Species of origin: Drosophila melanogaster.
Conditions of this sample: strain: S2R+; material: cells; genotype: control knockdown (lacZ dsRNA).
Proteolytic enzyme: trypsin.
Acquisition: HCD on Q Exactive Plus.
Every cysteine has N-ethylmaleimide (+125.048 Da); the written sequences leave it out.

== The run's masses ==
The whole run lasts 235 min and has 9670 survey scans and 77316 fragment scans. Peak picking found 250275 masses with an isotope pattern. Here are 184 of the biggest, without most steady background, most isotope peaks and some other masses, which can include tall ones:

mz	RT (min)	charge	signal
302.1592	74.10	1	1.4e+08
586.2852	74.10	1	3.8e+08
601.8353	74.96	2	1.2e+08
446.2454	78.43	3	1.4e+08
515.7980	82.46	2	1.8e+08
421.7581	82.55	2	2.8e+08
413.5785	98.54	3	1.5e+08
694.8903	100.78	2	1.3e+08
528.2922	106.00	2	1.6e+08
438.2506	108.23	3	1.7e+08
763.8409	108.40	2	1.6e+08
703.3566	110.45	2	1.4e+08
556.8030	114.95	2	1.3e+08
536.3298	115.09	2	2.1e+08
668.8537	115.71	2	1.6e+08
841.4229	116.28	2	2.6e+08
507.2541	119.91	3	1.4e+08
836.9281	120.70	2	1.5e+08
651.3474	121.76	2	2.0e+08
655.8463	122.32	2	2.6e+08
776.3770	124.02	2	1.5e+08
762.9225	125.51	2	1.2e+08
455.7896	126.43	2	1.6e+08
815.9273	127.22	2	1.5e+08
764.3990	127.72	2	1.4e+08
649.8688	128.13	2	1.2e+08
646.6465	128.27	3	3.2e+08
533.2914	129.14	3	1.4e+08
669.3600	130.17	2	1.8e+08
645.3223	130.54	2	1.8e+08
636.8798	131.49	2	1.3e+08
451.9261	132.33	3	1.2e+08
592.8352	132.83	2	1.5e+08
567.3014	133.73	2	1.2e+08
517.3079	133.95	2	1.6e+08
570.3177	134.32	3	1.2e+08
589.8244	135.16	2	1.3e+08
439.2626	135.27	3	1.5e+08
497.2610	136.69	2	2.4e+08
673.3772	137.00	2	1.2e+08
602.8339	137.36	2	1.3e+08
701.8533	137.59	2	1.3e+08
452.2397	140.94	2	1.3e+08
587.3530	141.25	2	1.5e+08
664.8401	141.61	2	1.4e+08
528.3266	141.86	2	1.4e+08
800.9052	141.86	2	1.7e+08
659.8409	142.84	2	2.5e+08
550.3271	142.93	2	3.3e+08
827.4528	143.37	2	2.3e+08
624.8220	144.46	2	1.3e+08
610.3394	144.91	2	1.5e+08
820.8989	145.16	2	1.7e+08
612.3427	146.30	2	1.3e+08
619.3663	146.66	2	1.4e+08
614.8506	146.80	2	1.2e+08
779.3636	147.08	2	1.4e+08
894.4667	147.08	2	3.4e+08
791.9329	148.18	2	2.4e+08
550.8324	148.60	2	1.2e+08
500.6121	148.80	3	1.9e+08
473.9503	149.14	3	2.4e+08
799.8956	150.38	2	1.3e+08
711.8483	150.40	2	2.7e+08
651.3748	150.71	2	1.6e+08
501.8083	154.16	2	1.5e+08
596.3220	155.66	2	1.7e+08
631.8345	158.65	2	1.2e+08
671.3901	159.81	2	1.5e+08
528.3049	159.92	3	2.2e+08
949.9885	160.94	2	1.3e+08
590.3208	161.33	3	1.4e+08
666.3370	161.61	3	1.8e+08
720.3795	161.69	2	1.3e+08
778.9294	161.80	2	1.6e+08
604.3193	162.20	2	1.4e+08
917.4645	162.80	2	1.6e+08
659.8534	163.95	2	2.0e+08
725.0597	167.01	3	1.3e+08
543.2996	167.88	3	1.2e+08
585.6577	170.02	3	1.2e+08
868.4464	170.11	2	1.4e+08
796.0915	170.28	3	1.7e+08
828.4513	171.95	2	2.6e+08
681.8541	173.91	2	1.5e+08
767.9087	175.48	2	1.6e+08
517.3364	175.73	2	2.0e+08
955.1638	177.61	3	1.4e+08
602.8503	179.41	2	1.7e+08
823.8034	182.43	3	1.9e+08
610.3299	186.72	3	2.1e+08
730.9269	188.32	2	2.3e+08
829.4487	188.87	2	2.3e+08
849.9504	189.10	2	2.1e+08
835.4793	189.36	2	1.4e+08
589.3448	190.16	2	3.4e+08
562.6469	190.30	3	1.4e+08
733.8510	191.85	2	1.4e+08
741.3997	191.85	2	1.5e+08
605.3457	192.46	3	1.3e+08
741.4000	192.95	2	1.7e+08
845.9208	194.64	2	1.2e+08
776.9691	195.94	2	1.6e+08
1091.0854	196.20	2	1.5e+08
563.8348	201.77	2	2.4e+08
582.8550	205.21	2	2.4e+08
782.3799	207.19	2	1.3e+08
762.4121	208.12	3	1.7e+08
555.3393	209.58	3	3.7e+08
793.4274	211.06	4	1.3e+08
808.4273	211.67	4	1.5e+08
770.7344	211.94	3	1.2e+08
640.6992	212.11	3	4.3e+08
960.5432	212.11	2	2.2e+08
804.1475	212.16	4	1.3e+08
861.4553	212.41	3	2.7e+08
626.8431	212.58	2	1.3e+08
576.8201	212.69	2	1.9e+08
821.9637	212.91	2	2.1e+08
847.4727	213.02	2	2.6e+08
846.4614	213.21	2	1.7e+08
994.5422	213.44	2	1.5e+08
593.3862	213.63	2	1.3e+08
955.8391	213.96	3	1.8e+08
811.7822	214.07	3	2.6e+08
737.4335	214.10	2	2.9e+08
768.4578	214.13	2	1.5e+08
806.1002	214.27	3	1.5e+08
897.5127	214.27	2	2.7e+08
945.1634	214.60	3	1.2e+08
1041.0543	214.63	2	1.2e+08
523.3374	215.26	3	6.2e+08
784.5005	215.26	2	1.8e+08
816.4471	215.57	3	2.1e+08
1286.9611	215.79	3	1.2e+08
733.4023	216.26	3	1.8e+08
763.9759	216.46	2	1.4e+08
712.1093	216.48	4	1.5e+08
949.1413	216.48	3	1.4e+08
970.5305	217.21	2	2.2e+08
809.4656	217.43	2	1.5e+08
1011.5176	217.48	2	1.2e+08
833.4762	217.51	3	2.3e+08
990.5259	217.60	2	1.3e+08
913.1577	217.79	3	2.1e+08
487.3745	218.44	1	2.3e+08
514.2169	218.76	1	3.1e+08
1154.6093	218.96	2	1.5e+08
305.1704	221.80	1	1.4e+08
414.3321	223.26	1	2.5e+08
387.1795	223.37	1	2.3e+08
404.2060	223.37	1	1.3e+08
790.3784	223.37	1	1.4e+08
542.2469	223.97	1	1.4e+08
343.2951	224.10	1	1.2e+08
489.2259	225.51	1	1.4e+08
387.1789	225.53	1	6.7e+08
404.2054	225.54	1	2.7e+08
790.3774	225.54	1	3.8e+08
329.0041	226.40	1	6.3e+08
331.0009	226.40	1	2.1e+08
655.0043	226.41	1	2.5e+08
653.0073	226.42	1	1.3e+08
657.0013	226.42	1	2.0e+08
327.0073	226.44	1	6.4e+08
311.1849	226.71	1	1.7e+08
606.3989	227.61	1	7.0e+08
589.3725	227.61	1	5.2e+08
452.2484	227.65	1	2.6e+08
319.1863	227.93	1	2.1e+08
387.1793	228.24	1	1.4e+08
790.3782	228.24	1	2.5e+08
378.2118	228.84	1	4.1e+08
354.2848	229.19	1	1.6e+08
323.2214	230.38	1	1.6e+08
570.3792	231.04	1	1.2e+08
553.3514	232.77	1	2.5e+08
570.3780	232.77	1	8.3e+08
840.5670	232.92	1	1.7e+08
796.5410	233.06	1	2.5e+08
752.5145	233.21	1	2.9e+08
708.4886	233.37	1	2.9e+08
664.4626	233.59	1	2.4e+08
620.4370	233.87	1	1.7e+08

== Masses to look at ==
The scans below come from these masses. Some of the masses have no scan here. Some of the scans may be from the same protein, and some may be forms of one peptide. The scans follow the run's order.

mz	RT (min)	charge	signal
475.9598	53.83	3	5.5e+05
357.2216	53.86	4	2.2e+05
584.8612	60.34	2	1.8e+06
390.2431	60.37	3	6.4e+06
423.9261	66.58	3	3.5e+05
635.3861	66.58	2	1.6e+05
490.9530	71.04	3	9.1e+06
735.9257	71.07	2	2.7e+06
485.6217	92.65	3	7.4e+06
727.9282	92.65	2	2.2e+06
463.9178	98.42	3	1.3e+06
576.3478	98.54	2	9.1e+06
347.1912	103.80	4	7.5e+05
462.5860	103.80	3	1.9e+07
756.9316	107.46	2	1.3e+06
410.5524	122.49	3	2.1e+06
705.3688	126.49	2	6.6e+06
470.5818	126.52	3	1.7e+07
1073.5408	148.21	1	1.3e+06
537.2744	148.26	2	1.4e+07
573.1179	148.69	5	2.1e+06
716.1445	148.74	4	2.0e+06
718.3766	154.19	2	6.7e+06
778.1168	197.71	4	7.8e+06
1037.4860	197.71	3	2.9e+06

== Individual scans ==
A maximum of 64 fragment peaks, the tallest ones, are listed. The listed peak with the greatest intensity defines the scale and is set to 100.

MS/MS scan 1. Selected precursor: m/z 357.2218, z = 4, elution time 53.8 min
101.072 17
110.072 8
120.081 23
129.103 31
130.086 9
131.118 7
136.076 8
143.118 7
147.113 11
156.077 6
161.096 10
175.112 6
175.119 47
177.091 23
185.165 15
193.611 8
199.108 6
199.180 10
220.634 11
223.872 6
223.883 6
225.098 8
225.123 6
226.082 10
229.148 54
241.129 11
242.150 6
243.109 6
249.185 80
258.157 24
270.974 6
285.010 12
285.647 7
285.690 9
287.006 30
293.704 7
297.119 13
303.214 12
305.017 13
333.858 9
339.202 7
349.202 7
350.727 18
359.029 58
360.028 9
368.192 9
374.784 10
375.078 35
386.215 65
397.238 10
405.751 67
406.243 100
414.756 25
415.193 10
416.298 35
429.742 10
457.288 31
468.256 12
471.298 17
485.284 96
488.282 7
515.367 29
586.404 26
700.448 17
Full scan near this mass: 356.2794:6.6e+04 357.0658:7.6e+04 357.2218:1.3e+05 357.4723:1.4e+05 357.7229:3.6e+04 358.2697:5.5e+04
Ranking:
* TRQVIQNAVIKR, probability 0.99
Protein: Glucosidase II subunit alpha (GCS2alpha, Q7KMM4)
Fragment matches:
  101.072 imm(Q)
  175.119 y1
  193.611 b3++
  241.129 b2-NH3
  242.150 int. IQ
  243.109 int. QN
  258.157 b2
  293.704 y5++
  303.214 y2
  350.727 y6++
  386.215 b3
  406.243 y7-NH3++
  414.756 y7++
  416.298 y3
  457.288 a4
  468.256 b4-NH3
  471.298 y8++
  485.284 b4
  515.367 y4
  586.404 y5
  700.448 y6

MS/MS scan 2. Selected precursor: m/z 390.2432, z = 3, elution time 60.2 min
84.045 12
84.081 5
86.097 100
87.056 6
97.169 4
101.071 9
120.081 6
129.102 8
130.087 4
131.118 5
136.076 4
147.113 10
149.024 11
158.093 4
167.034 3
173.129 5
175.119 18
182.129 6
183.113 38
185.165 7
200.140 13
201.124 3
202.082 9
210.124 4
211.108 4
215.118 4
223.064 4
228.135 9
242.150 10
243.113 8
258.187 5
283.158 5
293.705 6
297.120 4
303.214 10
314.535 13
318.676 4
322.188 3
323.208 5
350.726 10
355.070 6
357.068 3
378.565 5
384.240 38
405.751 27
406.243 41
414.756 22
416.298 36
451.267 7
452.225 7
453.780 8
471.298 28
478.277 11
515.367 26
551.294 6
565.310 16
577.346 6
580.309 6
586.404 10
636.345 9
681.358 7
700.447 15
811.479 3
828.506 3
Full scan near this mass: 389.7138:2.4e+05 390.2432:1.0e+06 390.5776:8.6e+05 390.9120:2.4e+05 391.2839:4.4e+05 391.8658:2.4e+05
Against scan 1, this peptide measures about 257.15 Da lighter. Recurring here: scan 1's y3, y4, y5, y5++, y6, y6++, y7++ and y8++. Moved by the same mass: that scan's b4 to 228.135 (b2 here).
Ranking:
* QVIQNAVIKR, probability 0.99
Protein: Glucosidase II subunit alpha (GCS2alpha, Q7KMM4)
Fragment matches:
  84.045 imm(Q-NH3)
  84.081 imm(K-NH3)
  86.097 imm(L/I)
  87.056 imm(N)
  101.071 a1
  158.093 y1-NH3
  175.119 y1
  200.140 a2
  210.124 b2-H2O
  211.108 b2-NH3
  228.135 b2
  242.150 int. IQ
  258.187 y4++
  293.705 y5++
  303.214 y2
  314.535 y8+++
  323.208 b3-H2O
  350.726 y6++
  384.240 precursor-H2O+++
  406.243 y7-NH3++
  414.756 y7++
  416.298 y3
  451.267 b4-H2O
  471.298 y8++
  515.367 y4
  565.310 b5-H2O
  586.404 y5
  636.345 b6-H2O
  700.447 y6
  811.479 y7-NH3
  828.506 y7

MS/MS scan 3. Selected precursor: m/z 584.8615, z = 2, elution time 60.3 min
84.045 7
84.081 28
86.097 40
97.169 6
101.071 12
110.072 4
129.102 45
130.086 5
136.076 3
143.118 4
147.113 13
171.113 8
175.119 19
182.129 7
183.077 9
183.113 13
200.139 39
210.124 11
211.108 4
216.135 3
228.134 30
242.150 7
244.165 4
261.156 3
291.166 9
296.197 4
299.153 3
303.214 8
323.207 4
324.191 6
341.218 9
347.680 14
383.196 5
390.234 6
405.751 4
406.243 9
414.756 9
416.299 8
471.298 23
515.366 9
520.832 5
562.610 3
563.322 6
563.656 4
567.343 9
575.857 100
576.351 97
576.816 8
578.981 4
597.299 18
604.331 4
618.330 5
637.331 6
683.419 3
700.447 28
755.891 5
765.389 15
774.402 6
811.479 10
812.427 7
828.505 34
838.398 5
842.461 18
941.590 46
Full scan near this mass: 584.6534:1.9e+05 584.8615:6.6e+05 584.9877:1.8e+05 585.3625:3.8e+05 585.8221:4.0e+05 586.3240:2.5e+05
The same neutral mass as scan 2, in a different charge state and at about the same time. Recurring here: that scan's y1, y2, y3, y4, y6, y7, y7++ and y8++.
Ranking:
* QVIQNAVIKR, probability 0.99
Protein: Glucosidase II subunit alpha (GCS2alpha, Q7KMM4)
Fragment matches:
  84.045 imm(Q-NH3)
  84.081 imm(K-NH3)
  86.097 imm(L/I)
  101.071 a1
  143.118 int. AV-CO
  171.113 int. AV
  175.119 y1
  200.139 a2
  210.124 b2-H2O
  211.108 b2-NH3
  228.134 b2
  242.150 int. IQ
  303.214 y2
  323.207 b3-H2O
  324.191 b3-NH3
  341.218 b3
  406.243 y7-NH3++
  414.756 y7++
  416.299 y3
  471.298 y8++
  515.366 y4
  520.832 y9++
  575.857 precursor-H2O++
  576.351 precursor-NH3++
  637.331 b6-NH3
  683.419 y6-NH3
  700.447 y6
  811.479 y7-NH3
  828.505 y7
  941.590 y8

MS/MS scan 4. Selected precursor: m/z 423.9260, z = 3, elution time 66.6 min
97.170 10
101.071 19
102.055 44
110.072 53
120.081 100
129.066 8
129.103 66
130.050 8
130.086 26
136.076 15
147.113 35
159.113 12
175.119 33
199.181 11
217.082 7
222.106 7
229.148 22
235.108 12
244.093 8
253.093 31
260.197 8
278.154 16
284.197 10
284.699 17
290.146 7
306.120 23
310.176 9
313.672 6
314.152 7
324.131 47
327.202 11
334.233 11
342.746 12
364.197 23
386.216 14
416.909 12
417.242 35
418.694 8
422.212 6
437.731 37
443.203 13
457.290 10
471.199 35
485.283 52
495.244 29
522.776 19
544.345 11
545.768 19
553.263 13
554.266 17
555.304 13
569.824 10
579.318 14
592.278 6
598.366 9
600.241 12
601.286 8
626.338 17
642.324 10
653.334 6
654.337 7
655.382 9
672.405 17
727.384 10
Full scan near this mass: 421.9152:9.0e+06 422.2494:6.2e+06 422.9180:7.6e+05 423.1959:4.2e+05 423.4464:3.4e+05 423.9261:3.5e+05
Against scan 1, the neutral mass is about 156.10 Da lighter. Recurring here: scan 1's b3 and b4. Shifted by that mass: scan 1's y2 to 147.113 (y1 here), y3 to 260.197 (y2 here), y6 to 544.345 (y5 here).
Ranking:
* TRQVIQNAVIK, probability 0.99
Protein: Glucosidase II subunit alpha (GCS2alpha, Q7KMM4)
Fragment matches:
  101.071 imm(Q)
  129.103 y1-H2O
  130.086 y1-NH3
  147.113 y1
  260.197 y2
  386.216 b3
  457.290 a4
  485.283 b4
  544.345 y5
  598.366 b5
  655.382 y6-NH3
  672.405 y6

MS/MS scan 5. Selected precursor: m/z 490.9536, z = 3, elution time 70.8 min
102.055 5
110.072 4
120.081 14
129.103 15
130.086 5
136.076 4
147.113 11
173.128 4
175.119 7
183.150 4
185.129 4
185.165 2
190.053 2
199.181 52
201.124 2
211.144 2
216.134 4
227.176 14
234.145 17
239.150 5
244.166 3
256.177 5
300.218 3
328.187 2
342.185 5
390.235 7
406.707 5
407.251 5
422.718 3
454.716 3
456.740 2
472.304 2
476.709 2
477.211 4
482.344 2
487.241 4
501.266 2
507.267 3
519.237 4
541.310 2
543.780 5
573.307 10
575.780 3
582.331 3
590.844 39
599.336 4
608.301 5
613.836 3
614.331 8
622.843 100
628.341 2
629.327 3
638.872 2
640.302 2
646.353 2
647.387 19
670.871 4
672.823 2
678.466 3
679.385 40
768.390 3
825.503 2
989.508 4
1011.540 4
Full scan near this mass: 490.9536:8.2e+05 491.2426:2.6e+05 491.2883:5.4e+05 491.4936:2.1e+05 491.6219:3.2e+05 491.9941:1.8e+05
Ranking:
* LLVRPVM(ox)QQGVSK, probability 0.99
Protein: Glucosidase II subunit alpha (GCS2alpha, Q7KMM4)
Fragment matches:
  129.103 y1-H2O
  130.086 y1-NH3
  147.113 y1
  199.181 a2
  216.134 y2-H2O
  227.176 b2
  234.145 y2
  256.177 int. VR
  390.235 y4
  482.344 b4
  501.266 y5-NH3
  541.310 b9++
  573.307 y10++
  590.844 y11-CH4SO++
  613.836 y11-H2O++
  614.331 y11-NH3++
  622.843 y11++
  628.341 y6-H2O
  629.327 y6-NH3
  646.353 y6
  647.387 y12-CH4SO++
  670.871 y12-NH3++
  678.466 b6
  679.385 y12++
  825.503 b7
  989.508 y9

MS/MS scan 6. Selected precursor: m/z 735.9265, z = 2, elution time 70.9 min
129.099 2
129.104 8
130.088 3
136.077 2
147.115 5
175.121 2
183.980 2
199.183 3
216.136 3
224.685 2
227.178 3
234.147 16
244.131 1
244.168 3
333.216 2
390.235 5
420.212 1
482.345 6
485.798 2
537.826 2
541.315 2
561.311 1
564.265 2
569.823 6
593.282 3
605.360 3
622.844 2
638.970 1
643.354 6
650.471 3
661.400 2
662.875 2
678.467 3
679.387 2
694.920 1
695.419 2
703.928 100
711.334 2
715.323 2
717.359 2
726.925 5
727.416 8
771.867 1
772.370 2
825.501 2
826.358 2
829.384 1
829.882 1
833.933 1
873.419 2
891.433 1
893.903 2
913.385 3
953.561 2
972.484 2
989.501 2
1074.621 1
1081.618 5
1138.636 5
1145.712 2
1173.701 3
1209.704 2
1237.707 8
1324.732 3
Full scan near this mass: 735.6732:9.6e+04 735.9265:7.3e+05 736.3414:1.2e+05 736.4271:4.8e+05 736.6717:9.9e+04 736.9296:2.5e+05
The same neutral mass as scan 5, in a different charge state and at about the same time. The peaks in common include scan 5's b7, b9++, y1, y2, y4, y9, y11++ and y12++.
Ranking:
* LLVRPVM(ox)QQGVSK, probability 0.99
Protein: Glucosidase II subunit alpha (GCS2alpha, Q7KMM4)
Fragment matches:
  129.104 y1-H2O
  130.088 y1-NH3
  147.115 y1
  199.183 a2
  216.136 y2-H2O
  227.178 b2
  234.147 y2
  244.131 int. GVS
  333.216 y3
  390.235 y4
  482.345 b4
  541.315 b9++
  561.311 b10-NH3++
  569.823 b10++
  622.844 y11++
  650.471 a6
  662.875 b12++
  678.467 b6
  679.387 y12++
  703.928 precursor-CH4SO++
  726.925 precursor-H2O++
  727.416 precursor-NH3++
  825.501 b7
  953.561 b8
  972.484 y9-NH3
  989.501 y9
  1081.618 b9
  1138.636 b10
  1237.707 b11
  1324.732 b12

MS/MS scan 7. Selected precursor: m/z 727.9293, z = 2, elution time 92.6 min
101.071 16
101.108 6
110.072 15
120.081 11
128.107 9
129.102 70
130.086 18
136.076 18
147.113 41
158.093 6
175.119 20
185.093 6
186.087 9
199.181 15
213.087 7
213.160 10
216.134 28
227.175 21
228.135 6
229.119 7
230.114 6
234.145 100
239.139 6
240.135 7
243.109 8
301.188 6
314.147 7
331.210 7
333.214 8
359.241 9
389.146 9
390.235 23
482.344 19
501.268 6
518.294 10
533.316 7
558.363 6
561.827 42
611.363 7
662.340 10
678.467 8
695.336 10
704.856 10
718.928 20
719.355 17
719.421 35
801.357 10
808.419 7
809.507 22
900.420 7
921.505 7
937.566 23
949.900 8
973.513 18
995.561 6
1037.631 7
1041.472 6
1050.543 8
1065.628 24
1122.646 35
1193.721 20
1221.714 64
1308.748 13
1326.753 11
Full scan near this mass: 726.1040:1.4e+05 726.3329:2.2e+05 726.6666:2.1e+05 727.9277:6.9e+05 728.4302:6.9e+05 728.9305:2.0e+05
Against scan 6, the neutral mass is about 15.99 Da lighter. Shared peaks include scan 6's b2, b4, b6, y1, y2, y3 and y4. Moved by the same mass, divided by the ion's charge: that scan's b7 to 809.507, b8 to 937.566, b9 to 1065.628, b9++ to 533.316, b10 to 1122.646.
Ranking:
* LLVRPVMQQGVSK, probability 0.99
Protein: Glucosidase II subunit alpha (GCS2alpha, Q7KMM4)
Fragment matches:
  101.071 imm(Q)
  101.108 imm(K)
  129.102 y1-H2O
  130.086 y1-NH3
  147.113 y1
  158.093 int. QG-CO
  186.087 int. QG
  199.181 a2
  213.160 int. LV
  216.134 y2-H2O
  227.175 b2
  234.145 y2
  314.147 int. QQG
  333.214 y3
  390.235 y4
  482.344 b4
  501.268 y5-NH3
  518.294 y5
  533.316 b9++
  561.827 b10++
  611.363 b11++
  678.467 b6
  718.928 precursor-H2O++
  719.421 precursor-NH3++
  809.507 b7
  937.566 b8
  973.513 y9
  1037.631 a9
  1065.628 b9
  1122.646 b10
  1193.721 a11
  1221.714 b11
  1308.748 b12

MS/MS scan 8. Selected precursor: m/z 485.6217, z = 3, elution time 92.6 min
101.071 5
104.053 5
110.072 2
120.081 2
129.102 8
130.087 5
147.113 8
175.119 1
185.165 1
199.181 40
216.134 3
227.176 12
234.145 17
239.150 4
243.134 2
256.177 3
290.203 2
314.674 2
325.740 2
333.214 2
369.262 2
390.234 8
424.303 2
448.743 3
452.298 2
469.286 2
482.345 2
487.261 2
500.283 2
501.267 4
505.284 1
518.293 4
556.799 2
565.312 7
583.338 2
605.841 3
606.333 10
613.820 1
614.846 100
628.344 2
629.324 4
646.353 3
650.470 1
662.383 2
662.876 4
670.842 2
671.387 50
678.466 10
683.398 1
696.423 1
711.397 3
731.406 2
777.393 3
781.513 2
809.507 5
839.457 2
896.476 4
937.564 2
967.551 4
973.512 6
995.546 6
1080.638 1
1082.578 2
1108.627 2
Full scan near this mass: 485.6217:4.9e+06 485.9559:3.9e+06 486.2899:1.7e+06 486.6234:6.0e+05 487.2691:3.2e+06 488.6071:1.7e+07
Same neutral mass as scan 7, at another charge and at about the same time. Recurring here: scan 7's b7, b8, y1, y2, y3, y4, y5 and y9.
Ranking:
* LLVRPVMQQGVSK, probability 0.99
Protein: Glucosidase II subunit alpha (GCS2alpha, Q7KMM4)
Fragment matches:
  101.071 imm(Q)
  104.053 imm(M)
  129.102 y1-H2O
  130.087 y1-NH3
  147.113 y1
  199.181 a2
  216.134 y2-H2O
  227.176 b2
  234.145 y2
  256.177 int. VR
  290.203 b5++
  314.674 y6-H2O++
  333.214 y3
  369.262 int. LVR
  390.234 y4
  452.298 int. VRPV
  469.286 b8++
  482.345 b4
  487.261 y9++
  500.283 y5-H2O
  501.267 y5-NH3
  518.293 y5
  556.799 y10-NH3++
  565.312 y10++
  605.841 y11-H2O++
  606.333 y11-NH3++
  614.846 y11++
  628.344 y6-H2O
  629.324 y6-NH3
  646.353 y6
  650.470 a6
  662.383 y12-H2O++
  662.876 y12-NH3++
  671.387 y12++
  678.466 b6
  777.393 y7
  781.513 a7
  809.507 b7
  937.564 b8
  973.512 y9

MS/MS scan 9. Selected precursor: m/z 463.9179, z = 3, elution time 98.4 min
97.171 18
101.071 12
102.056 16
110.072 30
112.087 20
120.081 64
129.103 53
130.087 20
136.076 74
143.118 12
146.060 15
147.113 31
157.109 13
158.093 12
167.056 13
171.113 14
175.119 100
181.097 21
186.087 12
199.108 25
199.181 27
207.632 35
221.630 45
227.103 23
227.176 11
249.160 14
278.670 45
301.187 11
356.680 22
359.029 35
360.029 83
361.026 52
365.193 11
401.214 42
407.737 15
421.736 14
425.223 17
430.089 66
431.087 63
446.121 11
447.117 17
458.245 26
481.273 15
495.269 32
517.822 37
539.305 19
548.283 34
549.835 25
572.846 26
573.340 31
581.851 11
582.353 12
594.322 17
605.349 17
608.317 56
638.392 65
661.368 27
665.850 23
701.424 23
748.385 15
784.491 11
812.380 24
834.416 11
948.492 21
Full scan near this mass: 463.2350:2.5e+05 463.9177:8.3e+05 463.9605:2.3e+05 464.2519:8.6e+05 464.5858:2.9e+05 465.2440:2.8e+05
Ranking:
* RREPW(kyn)LFPER, probability 0.90
Protein: Glucosidase II subunit alpha (GCS2alpha, Q7KMM4)
Fragment matches:
  102.056 imm(E)
  112.087 imm(R-NH3)
  120.081 imm(F)
  157.109 b2++
  158.093 y1-NH3
  175.119 y1
  221.630 b3++
  356.680 b5-NH3++
  365.193 b5++
  401.214 y3
  421.736 b6++
  425.223 b3-NH3
  458.245 precursor-NH3+++
  495.269 b7++
  539.305 b4
  548.283 y4
  608.317 b9++
  661.368 y5
  834.416 y6-NH3
  948.492 y7

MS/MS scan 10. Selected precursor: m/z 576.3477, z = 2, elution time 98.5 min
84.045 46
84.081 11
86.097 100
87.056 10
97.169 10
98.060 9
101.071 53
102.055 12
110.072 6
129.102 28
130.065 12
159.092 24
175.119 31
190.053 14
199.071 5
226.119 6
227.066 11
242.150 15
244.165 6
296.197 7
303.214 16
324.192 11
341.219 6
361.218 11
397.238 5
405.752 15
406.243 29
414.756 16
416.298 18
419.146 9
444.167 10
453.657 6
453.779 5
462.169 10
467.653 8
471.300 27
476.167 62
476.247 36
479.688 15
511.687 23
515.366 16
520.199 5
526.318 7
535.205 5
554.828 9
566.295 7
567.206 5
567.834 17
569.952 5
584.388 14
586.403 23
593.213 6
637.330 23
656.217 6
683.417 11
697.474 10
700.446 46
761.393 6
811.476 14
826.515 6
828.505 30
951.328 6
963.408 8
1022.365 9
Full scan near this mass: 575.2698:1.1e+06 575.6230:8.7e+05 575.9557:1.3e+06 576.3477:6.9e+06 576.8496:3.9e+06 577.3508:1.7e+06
Compared with scan 2, this peptide measures about 17.03 Da lighter. The peaks in common include that scan's y2, y3, y4, y5, y6, y7, y7++ and y8++.
Ranking:
* (pyro)-QVIQNAVIKR, probability 0.99
Protein: Glucosidase II subunit alpha (GCS2alpha, Q7KMM4)
Fragment matches:
  84.045 a1
  84.081 imm(K-NH3)
  86.097 imm(L/I)
  87.056 imm(N)
  101.071 imm(Q)
  175.119 y1
  242.150 int. IQ
  296.197 a3
  303.214 y2
  324.192 b3
  341.219 int. VIQ
  406.243 y7-NH3++
  414.756 y7++
  416.298 y3
  471.300 y8++
  515.366 y4
  566.295 b5
  567.834 precursor-NH3++
  586.403 y5
  637.330 b6
  683.417 y6-NH3
  700.446 y6
  811.476 y7-NH3
  828.505 y7
Further peaks fit a co-eluting peptide: LKTDDEM(ox)NWVDVSR/3 at m/z 575.27, with y3 361.218, y4 476.247, y6 761.393, b8 963.408

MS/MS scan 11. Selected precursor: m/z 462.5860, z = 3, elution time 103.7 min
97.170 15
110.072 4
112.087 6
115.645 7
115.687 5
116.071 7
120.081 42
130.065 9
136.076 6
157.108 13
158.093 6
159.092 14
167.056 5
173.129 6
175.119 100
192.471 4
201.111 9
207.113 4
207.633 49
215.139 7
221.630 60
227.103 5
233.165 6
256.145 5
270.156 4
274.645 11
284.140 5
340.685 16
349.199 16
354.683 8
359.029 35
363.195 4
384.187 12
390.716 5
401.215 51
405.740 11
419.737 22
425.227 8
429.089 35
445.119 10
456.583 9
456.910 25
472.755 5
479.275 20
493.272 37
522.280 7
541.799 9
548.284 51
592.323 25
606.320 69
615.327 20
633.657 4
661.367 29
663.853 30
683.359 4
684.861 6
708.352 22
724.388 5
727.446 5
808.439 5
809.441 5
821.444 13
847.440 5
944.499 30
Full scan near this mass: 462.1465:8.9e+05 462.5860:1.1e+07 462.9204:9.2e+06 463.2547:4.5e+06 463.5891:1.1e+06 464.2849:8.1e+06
Relative to scan 9, this peptide measures about 4.00 Da lighter. Shared peaks include that scan's b2++, b3++, y1, y3, y4 and y5. Shifted by that mass, divided by the ion's charge: that scan's b5++ to 363.195, b6++ to 419.737, b7++ to 493.272, b9++ to 606.320, y7 to 944.499.
Ranking:
* RREPWLFPER, probability 0.99
Protein: Glucosidase II subunit alpha (GCS2alpha, Q7KMM4)
Fragment matches:
  112.087 imm(R-NH3)
  120.081 imm(F)
  157.108 b2++
  158.093 y1-NH3
  159.092 imm(W)
  175.119 y1
  201.111 y3++
  221.630 b3++
  227.103 int. EP
  256.145 int. PW-CO
  270.156 b4++
  274.645 y4++
  284.140 int. PW
  354.683 b5-NH3++
  363.195 b5++
  384.187 y3-NH3
  401.215 y3
  419.737 b6++
  425.227 b3-NH3
  456.583 precursor-H2O+++
  456.910 precursor-NH3+++
  472.755 y7++
  493.272 b7++
  522.280 b4-NH3
  541.799 b8++
  548.284 y4
  606.320 b9++
  615.327 y9++
  661.367 y5
  708.352 b5-NH3
  821.444 b6-NH3
  847.440 y6
  944.499 y7

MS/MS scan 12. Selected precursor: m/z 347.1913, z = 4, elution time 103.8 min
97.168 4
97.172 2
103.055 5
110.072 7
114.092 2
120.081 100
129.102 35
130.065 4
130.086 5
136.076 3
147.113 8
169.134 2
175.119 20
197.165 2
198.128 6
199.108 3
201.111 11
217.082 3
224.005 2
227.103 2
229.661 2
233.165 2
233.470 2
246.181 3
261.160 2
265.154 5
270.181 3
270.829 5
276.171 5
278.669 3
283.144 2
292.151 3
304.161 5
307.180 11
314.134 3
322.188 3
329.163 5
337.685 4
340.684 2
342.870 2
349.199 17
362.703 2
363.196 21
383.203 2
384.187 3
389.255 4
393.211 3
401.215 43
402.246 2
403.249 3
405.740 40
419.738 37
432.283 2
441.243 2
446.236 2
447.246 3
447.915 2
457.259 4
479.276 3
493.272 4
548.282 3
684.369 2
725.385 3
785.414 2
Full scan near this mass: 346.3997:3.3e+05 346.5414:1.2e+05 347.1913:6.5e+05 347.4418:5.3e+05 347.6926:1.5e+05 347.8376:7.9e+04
Same neutral mass as scan 11, in a different charge state and at about the same time. Recurring here: scan 11's b5++, b6++, b7++, y1, y3, y3++ and y4.
Ranking:
* RREPWLFPER, probability 0.99
Protein: Glucosidase II subunit alpha (GCS2alpha, Q7KMM4)
Fragment matches:
  120.081 imm(F)
  175.119 y1
  199.108 int. EP-CO
  201.111 y3++
  227.103 int. EP
  233.165 int. LF-CO
  261.160 int. LF
  304.161 y2
  363.196 b5++
  383.203 y3-H2O
  384.187 y3-NH3
  401.215 y3
  419.738 b6++
  493.272 b7++
  548.282 y4
  725.385 b5
Further peaks fit a co-eluting peptide: FKLPTDLKTDHSVVK/5 at m/z 346.40, with y1 147.113, y2 246.181, b2 276.171, b3 389.255, y4 432.283, y6 684.369, y7 785.414

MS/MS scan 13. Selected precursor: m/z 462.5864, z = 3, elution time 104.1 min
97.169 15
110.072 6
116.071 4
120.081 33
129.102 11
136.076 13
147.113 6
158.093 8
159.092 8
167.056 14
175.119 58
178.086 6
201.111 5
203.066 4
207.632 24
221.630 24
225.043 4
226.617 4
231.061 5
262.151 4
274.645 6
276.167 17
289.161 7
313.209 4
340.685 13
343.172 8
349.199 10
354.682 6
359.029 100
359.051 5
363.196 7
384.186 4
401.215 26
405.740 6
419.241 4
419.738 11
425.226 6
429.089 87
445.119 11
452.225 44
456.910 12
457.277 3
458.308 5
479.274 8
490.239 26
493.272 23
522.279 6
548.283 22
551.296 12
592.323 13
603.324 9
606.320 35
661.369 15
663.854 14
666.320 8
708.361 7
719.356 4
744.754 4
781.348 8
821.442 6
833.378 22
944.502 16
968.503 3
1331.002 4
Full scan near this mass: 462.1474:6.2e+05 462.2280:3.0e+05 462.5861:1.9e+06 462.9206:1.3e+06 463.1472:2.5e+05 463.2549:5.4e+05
Same precursor as scan 11 and at about the same time. Recurring here: that scan's b9++, y1, y3, y3++, y4, y4++, y5 and y7.
Ranking:
* RREPWLFPER, probability 0.99
Protein: Glucosidase II subunit alpha (GCS2alpha, Q7KMM4)
Fragment matches:
  120.081 imm(F)
  158.093 y1-NH3
  159.092 imm(W)
  175.119 y1
  201.111 y3++
  221.630 b3++
  274.645 y4++
  313.209 b2
  354.682 b5-NH3++
  363.196 b5++
  384.186 y3-NH3
  401.215 y3
  419.738 b6++
  425.226 b3-NH3
  456.910 precursor-NH3+++
  493.272 b7++
  522.279 b4-NH3
  548.283 y4
  606.320 b9++
  661.369 y5
  708.361 b5-NH3
  821.442 b6-NH3
  944.502 y7
  968.503 b7-NH3
Further peaks fit a co-eluting peptide: RGEFLDDVYNR/3 at m/z 461.89, with y2 289.161, b3 343.172, y3 452.225, b4 490.239, y4 551.296, b5 603.324, y5 666.320, y6 781.348, b7 833.378

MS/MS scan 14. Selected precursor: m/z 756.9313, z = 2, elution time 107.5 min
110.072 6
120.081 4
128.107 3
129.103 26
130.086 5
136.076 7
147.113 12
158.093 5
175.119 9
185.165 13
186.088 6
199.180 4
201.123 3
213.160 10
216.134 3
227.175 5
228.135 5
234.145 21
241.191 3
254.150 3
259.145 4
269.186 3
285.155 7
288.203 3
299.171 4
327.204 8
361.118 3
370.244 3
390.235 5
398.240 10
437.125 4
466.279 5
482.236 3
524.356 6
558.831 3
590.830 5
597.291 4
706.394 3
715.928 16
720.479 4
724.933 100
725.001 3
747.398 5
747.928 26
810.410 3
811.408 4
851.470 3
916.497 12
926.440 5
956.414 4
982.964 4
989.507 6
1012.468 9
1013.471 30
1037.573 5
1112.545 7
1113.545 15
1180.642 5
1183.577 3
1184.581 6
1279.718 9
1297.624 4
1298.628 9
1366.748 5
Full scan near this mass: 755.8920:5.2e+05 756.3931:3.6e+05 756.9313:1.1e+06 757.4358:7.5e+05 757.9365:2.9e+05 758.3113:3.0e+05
Compared with scan 5, this peptide measures about 42.01 Da heavier. Shared peaks include scan 5's y1, y2, y4 and y9. Moved by the same mass: that scan's b2 to 269.186, b4 to 524.356, b6 to 720.479.
Ranking:
* (ac)-LLVRPVM(ox)QQGVSK, probability 0.80
Protein: Glucosidase II subunit alpha (GCS2alpha, Q7KMM4), if the peptide is right
Fragment matches:
  128.107 a1
  129.103 y1-H2O
  130.086 y1-NH3
  147.113 y1
  216.134 y2-H2O
  234.145 y2
  241.191 a2
  269.186 b2
  285.155 int. QGV
  390.235 y4
  524.356 b4
  590.830 b10++
  720.479 b6
  724.933 precursor-CH4SO++
  747.928 precursor-H2O++
  989.507 y9
  1180.642 b10
  1279.718 b11
  1366.748 b12

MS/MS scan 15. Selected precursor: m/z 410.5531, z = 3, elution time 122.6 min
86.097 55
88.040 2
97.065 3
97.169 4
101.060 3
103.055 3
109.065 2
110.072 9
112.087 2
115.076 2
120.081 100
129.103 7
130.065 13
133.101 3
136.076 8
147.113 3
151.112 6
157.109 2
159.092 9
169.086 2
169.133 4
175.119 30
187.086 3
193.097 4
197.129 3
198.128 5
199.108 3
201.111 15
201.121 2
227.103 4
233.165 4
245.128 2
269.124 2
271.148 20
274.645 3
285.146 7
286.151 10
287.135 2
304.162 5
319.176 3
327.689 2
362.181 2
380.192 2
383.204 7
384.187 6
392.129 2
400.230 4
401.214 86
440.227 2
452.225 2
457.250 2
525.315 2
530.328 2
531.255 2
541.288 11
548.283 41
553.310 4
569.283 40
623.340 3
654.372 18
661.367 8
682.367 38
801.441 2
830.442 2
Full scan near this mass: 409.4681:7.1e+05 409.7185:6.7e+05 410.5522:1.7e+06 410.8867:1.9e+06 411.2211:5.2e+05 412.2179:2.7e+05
Compared with scan 12, the neutral mass is about 156.10 Da lighter. The peaks in common include that scan's y1, y2, y3, y3++ and y4. Shifted by that mass, divided by the ion's charge: scan 12's b5 to 569.283 (b4 here), b5++ to 285.146 (b4++ here).
Ranking:
* REPWLFPER, probability 0.99
Protein: Glucosidase II subunit alpha (GCS2alpha, Q7KMM4)
Fragment matches:
  86.097 imm(L/I)
  112.087 imm(R-NH3)
  120.081 imm(F)
  157.109 y1-H2O
  159.092 imm(W)
  175.119 y1
  199.108 int. EP-CO
  201.111 y3++
  227.103 int. EP
  245.128 int. FP
  269.124 b2-NH3
  274.645 y4++
  285.146 b4++
  286.151 b2
  287.135 y2-NH3
  304.162 y2
  383.204 b3
  384.187 y3-NH3
  401.214 y3
  531.255 y4-NH3
  541.288 a4
  548.283 y4
  569.283 b4
  654.372 a5
  661.367 y5
  682.367 b5

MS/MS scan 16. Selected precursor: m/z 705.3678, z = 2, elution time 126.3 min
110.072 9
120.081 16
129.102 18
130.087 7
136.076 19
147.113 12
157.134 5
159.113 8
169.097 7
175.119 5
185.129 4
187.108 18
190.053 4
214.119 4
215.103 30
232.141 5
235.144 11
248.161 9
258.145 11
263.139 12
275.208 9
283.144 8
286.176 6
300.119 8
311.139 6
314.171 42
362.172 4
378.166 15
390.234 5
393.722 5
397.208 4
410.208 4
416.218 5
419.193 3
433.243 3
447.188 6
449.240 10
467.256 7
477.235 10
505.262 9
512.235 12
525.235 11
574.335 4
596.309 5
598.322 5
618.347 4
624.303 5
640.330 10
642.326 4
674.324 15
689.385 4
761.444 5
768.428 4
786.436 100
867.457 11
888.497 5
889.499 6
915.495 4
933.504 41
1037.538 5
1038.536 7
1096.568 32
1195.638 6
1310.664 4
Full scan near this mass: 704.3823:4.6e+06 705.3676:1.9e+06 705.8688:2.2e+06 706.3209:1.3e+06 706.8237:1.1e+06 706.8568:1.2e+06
Ranking:
* VDVYFPAIDDKK, probability 0.99
Protein: Glucosidase II subunit alpha (GCS2alpha, Q7KMM4)
Fragment matches:
  120.081 imm(F)
  129.102 y1-H2O
  130.087 y1-NH3
  136.076 imm(Y)
  147.113 y1
  157.134 int. AI-CO
  169.097 int. PA
  185.129 int. AI
  187.108 a2
  215.103 b2
  235.144 int. VY-CO
  263.139 int. VY
  275.208 y2
  283.144 int. YF-CO
  286.176 a3
  311.139 int. YF
  314.171 b3
  378.166 int. DVY
  390.234 y3
  393.722 y7++
  397.208 int. PAID
  410.208 int. VYF
  449.240 a4
  467.256 y8++
  477.235 b4
  505.262 y4
  512.235 int. PAIDD
  525.235 int. DVYF
  596.309 a5
  598.322 y10++
  618.347 y5
  624.303 b5
  640.330 int. PAIDDK
  689.385 y6
  768.428 y7-H2O
  786.436 y7
  915.495 y8-H2O
  933.504 y8
  1096.568 y9
  1195.638 y10
  1310.664 y11

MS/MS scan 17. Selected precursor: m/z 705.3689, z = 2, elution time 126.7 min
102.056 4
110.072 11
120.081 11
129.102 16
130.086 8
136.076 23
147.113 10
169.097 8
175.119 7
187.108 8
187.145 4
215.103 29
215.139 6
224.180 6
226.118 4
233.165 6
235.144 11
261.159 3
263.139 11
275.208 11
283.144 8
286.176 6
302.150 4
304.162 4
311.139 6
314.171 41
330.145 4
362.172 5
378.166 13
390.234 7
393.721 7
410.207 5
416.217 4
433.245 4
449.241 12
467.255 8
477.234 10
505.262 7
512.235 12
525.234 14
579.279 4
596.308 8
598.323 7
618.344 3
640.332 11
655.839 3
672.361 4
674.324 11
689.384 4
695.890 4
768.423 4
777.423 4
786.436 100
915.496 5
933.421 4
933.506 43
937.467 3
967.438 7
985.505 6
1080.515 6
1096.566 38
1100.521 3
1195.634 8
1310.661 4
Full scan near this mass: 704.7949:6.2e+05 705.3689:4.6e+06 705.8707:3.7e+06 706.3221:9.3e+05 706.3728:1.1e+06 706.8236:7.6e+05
The same precursor as scan 16 and at about the same time. Recurring here: that scan's y7, y7++, y8, y8++, y9, y10, y10++ and y11.
Ranking:
* VDVYFPAIDDKK, probability 0.99
Protein: Glucosidase II subunit alpha (GCS2alpha, Q7KMM4)
Fragment matches:
  120.081 imm(F)
  129.102 y1-H2O
  130.086 y1-NH3
  136.076 imm(Y)
  147.113 y1
  169.097 int. PA
  187.108 a2
  215.103 b2
  235.144 int. VY-CO
  263.139 int. VY
  275.208 y2
  283.144 int. YF-CO
  286.176 a3
  311.139 int. YF
  314.171 b3
  378.166 int. DVY
  390.234 y3
  393.721 y7++
  410.207 int. VYF
  449.241 a4
  467.255 y8++
  477.234 b4
  505.262 y4
  512.235 int. PAIDD
  525.234 int. DVYF
  598.323 y10++
  618.344 y5
  640.332 int. PAIDDK
  655.839 y11++
  672.361 y6-NH3
  689.384 y6
  768.423 y7-H2O
  786.436 y7
  915.496 y8-H2O
  933.506 y8
  1096.566 y9
  1195.634 y10
  1310.661 y11

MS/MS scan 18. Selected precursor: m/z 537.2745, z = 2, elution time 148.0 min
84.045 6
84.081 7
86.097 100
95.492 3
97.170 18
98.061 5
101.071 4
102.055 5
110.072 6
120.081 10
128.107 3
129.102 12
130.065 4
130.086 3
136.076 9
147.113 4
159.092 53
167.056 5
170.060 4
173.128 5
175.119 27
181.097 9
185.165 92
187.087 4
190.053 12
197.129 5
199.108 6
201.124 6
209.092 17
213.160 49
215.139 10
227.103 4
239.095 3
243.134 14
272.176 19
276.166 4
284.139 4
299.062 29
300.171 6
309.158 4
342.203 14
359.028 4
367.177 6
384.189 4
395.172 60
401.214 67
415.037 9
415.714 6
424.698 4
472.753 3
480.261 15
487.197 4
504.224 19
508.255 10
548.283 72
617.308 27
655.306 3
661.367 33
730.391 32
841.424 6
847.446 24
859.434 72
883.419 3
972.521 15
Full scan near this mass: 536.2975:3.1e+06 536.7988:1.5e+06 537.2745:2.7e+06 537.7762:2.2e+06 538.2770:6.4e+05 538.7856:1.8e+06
Compared with scan 15, the neutral mass is about 156.10 Da lighter. Shared peaks include scan 15's y1, y3, y4 and y5. Shifted by that mass: scan 15's b3 to 227.103 (b2 here).
Ranking:
* EPWLFPER, probability 0.99
Protein: Glucosidase II subunit alpha (GCS2alpha, Q7KMM4)
Fragment matches:
  84.045 imm(E-H2O)
  86.097 imm(L/I)
  102.055 a1
  120.081 imm(F)
  159.092 imm(W)
  175.119 y1
  199.108 a2
  209.092 b2-H2O
  227.103 b2
  272.176 int. WL-CO
  284.139 int. PW
  300.171 int. WL
  384.189 y3-NH3
  395.172 b3-H2O
  401.214 y3
  415.714 y6-NH3++
  472.753 y7++
  508.255 b4-H2O
  548.283 y4
  661.367 y5
  847.446 y6

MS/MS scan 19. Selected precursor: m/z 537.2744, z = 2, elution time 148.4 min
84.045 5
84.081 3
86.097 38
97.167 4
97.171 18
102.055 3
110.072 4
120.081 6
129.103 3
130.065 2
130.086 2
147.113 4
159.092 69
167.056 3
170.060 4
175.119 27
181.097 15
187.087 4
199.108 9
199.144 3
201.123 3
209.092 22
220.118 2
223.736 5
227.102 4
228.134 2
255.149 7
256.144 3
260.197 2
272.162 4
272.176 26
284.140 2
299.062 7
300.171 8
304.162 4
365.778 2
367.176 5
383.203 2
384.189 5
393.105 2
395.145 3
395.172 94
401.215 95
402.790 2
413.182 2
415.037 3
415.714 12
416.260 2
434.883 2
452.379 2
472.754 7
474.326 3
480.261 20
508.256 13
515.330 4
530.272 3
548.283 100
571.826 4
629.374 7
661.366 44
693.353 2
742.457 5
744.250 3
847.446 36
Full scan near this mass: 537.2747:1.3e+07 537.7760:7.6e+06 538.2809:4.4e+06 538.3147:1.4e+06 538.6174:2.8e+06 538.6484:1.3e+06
The same precursor as scan 18 and at about the same time. The peaks in common include scan 18's b2, y1, y3, y4, y5, y6 and y7++.
Ranking:
* EPWLFPER, probability 0.99
Protein: Glucosidase II subunit alpha (GCS2alpha, Q7KMM4)
Fragment matches:
  84.045 imm(E-H2O)
  86.097 imm(L/I)
  102.055 a1
  120.081 imm(F)
  159.092 imm(W)
  175.119 y1
  199.108 a2
  209.092 b2-H2O
  227.102 b2
  256.144 int. PW-CO
  272.176 int. WL-CO
  284.140 int. PW
  300.171 int. WL
  304.162 y2
  383.203 y3-H2O
  384.189 y3-NH3
  395.172 b3-H2O
  401.215 y3
  413.182 b3
  415.714 y6-NH3++
  472.754 y7++
  508.256 b4-H2O
  530.272 y4-H2O
  548.283 y4
  661.366 y5
  847.446 y6

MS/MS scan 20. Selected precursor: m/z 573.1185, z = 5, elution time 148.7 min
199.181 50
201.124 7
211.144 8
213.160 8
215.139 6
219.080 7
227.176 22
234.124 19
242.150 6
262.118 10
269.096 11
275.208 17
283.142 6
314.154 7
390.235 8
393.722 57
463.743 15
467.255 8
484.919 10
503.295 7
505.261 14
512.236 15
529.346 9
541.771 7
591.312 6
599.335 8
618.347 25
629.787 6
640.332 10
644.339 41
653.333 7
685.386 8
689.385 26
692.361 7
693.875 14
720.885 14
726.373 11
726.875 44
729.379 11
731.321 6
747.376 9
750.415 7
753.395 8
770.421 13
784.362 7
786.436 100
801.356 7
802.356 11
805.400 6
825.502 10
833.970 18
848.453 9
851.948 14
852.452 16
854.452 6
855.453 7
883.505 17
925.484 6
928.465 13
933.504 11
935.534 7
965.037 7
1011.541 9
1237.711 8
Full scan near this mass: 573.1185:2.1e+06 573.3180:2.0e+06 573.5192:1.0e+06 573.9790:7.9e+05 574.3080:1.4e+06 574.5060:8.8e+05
Relative to scan 6, the neutral mass is about 1390.72 Da heavier. The peaks in common include scan 6's b2, b7 and b11.
Ranking:
* LLVRPVM(ox)QQGVSKVDVYFPAIDDKK, probability 0.99
Protein: Glucosidase II subunit alpha (GCS2alpha, Q7KMM4)
Fragment matches:
  199.181 a2
  213.160 int. LV
  227.176 b2
  275.208 y2
  390.235 y3
  393.722 y7++
  467.255 y8++
  505.261 y4
  512.236 int. PAIDD
  618.347 y5
  640.332 int. PAIDDK
  689.385 y6
  786.436 y7
  825.502 b7
  833.970 b15++
  883.505 b16++
  933.504 y8
  965.037 b17++
  1237.711 b11

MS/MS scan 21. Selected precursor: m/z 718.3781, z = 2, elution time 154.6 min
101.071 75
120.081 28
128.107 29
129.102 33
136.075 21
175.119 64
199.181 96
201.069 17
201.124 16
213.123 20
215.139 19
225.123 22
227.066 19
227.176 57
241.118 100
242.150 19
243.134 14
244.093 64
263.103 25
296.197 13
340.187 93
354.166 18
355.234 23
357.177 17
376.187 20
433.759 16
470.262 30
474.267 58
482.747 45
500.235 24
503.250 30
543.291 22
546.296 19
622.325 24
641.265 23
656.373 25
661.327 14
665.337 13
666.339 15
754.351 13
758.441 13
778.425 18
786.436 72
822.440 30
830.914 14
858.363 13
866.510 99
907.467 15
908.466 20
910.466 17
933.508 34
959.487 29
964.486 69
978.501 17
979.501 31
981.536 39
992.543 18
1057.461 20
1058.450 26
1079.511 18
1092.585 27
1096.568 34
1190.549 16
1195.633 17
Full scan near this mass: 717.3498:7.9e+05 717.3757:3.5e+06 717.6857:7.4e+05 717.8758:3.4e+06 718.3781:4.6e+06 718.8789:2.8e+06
Ranking:
* (+26)-VDVYFPAIDDKK, probability 0.35
Protein: Glucosidase II subunit alpha (GCS2alpha, Q7KMM4), if the peptide is right
Fragment matches:
  120.081 imm(F)
  129.102 y1-H2O
  136.075 imm(Y)
  213.123 a2
  241.118 b2
  340.187 b3
  503.250 b4
  786.436 y7
  933.508 y8
  1096.568 y9
  1195.633 y10

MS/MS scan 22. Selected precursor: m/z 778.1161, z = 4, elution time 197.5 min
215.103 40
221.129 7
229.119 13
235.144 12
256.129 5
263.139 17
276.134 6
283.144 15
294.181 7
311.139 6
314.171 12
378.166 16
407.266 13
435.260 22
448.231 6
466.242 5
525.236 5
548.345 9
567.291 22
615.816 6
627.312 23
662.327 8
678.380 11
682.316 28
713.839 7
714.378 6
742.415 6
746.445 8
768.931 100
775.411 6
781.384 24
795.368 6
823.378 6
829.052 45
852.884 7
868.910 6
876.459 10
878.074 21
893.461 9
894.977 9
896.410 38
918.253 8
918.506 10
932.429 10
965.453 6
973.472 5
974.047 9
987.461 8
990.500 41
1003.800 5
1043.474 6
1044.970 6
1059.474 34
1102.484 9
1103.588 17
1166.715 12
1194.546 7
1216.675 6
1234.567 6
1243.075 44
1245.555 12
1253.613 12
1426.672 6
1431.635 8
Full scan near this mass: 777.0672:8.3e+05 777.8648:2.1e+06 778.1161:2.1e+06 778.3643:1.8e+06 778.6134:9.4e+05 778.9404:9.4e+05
Ranking:
* VDVYFPAIDDKKNGDWWYDVDTYQR via the M+1 peak, probability 0.99
Protein: Glucosidase II subunit alpha (GCS2alpha, Q7KMM4)
Fragment matches:
  215.103 b2
  229.119 int. ID
  235.144 int. VY-CO
  263.139 int. VY
  283.144 int. YF-CO
  311.139 int. YF
  314.171 b3
  378.166 int. DVY
  448.231 y3-H2O
  466.242 y3
  525.236 int. DVYF
  567.291 y4
  682.316 y5
  781.384 y6
  829.052 y20+++
  878.074 y21+++
  896.410 y7
  932.429 y22+++
  965.453 y23+++
  987.461 y15++
  1003.800 y24+++
  1044.970 y16++
  1059.474 y8
  1102.484 y17++
  1194.546 y19++
  1234.567 y20-NH3++
  1243.075 y20++
  1245.555 y9
  1431.635 y10

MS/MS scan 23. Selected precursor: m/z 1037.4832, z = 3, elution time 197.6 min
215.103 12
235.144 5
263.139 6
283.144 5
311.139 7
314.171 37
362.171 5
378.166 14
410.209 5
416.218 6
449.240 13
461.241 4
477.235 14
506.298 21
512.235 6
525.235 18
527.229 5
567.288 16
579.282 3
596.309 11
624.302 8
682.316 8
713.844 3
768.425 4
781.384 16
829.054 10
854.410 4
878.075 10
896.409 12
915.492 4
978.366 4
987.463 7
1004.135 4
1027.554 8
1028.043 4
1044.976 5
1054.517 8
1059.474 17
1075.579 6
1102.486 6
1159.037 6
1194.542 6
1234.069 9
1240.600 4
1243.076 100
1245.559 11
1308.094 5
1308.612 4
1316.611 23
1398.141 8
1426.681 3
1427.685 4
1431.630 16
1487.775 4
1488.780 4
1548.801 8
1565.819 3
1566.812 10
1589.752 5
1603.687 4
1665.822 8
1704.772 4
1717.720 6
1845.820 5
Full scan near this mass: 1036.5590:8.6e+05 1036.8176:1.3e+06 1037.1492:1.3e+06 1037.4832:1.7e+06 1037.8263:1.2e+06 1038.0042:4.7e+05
Ranking:
* VDVYFPAIDDKKNGDWWYDVDTYQR via the M+2 peak, probability 0.99
Protein: Glucosidase II subunit alpha (GCS2alpha, Q7KMM4)
Fragment matches:
  215.103 b2
  235.144 int. VY-CO
  263.139 int. VY
  283.144 int. YF-CO
  311.139 int. YF
  314.171 b3
  378.166 int. DVY
  410.209 int. VYF
  449.240 a4
  477.235 b4
  512.235 int. PAIDD
  525.235 int. DVYF
  567.288 y4
  596.309 a5
  624.302 b5
  682.316 y5
  781.384 y6
  896.409 y7
  987.463 y15++
  1044.976 y16++
  1059.474 y8
  1102.486 y17++
  1159.037 y18++
  1194.542 y19++
  1234.069 y20-H2O++
  1243.076 y20++
  1245.559 y9
  1308.094 y21-NH3++
  1316.611 y21++
  1398.141 y22++
  1431.630 y10
  1603.687 y12
  1717.720 y13
  1845.820 y14

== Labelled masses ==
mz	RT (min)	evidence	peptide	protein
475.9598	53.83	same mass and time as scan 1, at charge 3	TRQVIQNAVIKR	GCS2alpha
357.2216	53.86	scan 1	TRQVIQNAVIKR	GCS2alpha
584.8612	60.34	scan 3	QVIQNAVIKR	GCS2alpha
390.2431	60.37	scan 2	QVIQNAVIKR	GCS2alpha
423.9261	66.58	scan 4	TRQVIQNAVIK	GCS2alpha
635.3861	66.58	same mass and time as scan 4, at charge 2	TRQVIQNAVIK	GCS2alpha
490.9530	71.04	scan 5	LLVRPVM(ox)QQGVSK	GCS2alpha
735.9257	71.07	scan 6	LLVRPVM(ox)QQGVSK	GCS2alpha
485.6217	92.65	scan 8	LLVRPVMQQGVSK	GCS2alpha
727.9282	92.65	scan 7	LLVRPVMQQGVSK	GCS2alpha
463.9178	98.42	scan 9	RREPW(kyn)LFPER	GCS2alpha
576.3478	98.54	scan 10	(pyro)-QVIQNAVIKR	GCS2alpha
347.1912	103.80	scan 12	RREPWLFPER	GCS2alpha
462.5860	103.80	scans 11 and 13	RREPWLFPER	GCS2alpha
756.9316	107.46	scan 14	(ac)-LLVRPVM(ox)QQGVSK (uncertain)	GCS2alpha, if the peptide is right
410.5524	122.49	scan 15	REPWLFPER	GCS2alpha
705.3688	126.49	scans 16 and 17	VDVYFPAIDDKK	GCS2alpha
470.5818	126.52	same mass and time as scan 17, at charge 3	VDVYFPAIDDKK	GCS2alpha
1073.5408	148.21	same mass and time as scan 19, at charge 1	EPWLFPER	GCS2alpha
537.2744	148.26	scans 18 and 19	EPWLFPER	GCS2alpha
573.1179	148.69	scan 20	LLVRPVM(ox)QQGVSKVDVYFPAIDDKK	GCS2alpha
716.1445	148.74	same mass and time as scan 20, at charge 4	LLVRPVM(ox)QQGVSKVDVYFPAIDDKK	GCS2alpha
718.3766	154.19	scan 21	(+26)-VDVYFPAIDDKK (only a guess)	GCS2alpha, if the peptide is right
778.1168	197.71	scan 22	VDVYFPAIDDKKNGDWWYDVDTYQR via the M+1 peak	GCS2alpha
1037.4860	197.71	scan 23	VDVYFPAIDDKKNGDWWYDVDTYQR via the M+2 peak	GCS2alpha

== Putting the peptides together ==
- Scans 1, 2, 3, 4, 5, 6, 7, 8, 9, 10, 11, 12, 13, 15, 16, 17, 18, 19, 20, 22 and 23: 10 peptides of Glucosidase II subunit alpha (GCS2alpha, Q7KMM4). These scans cover residues 660-681 and 729-766 of its 924 residues. Scans 14 and 21 may belong here too.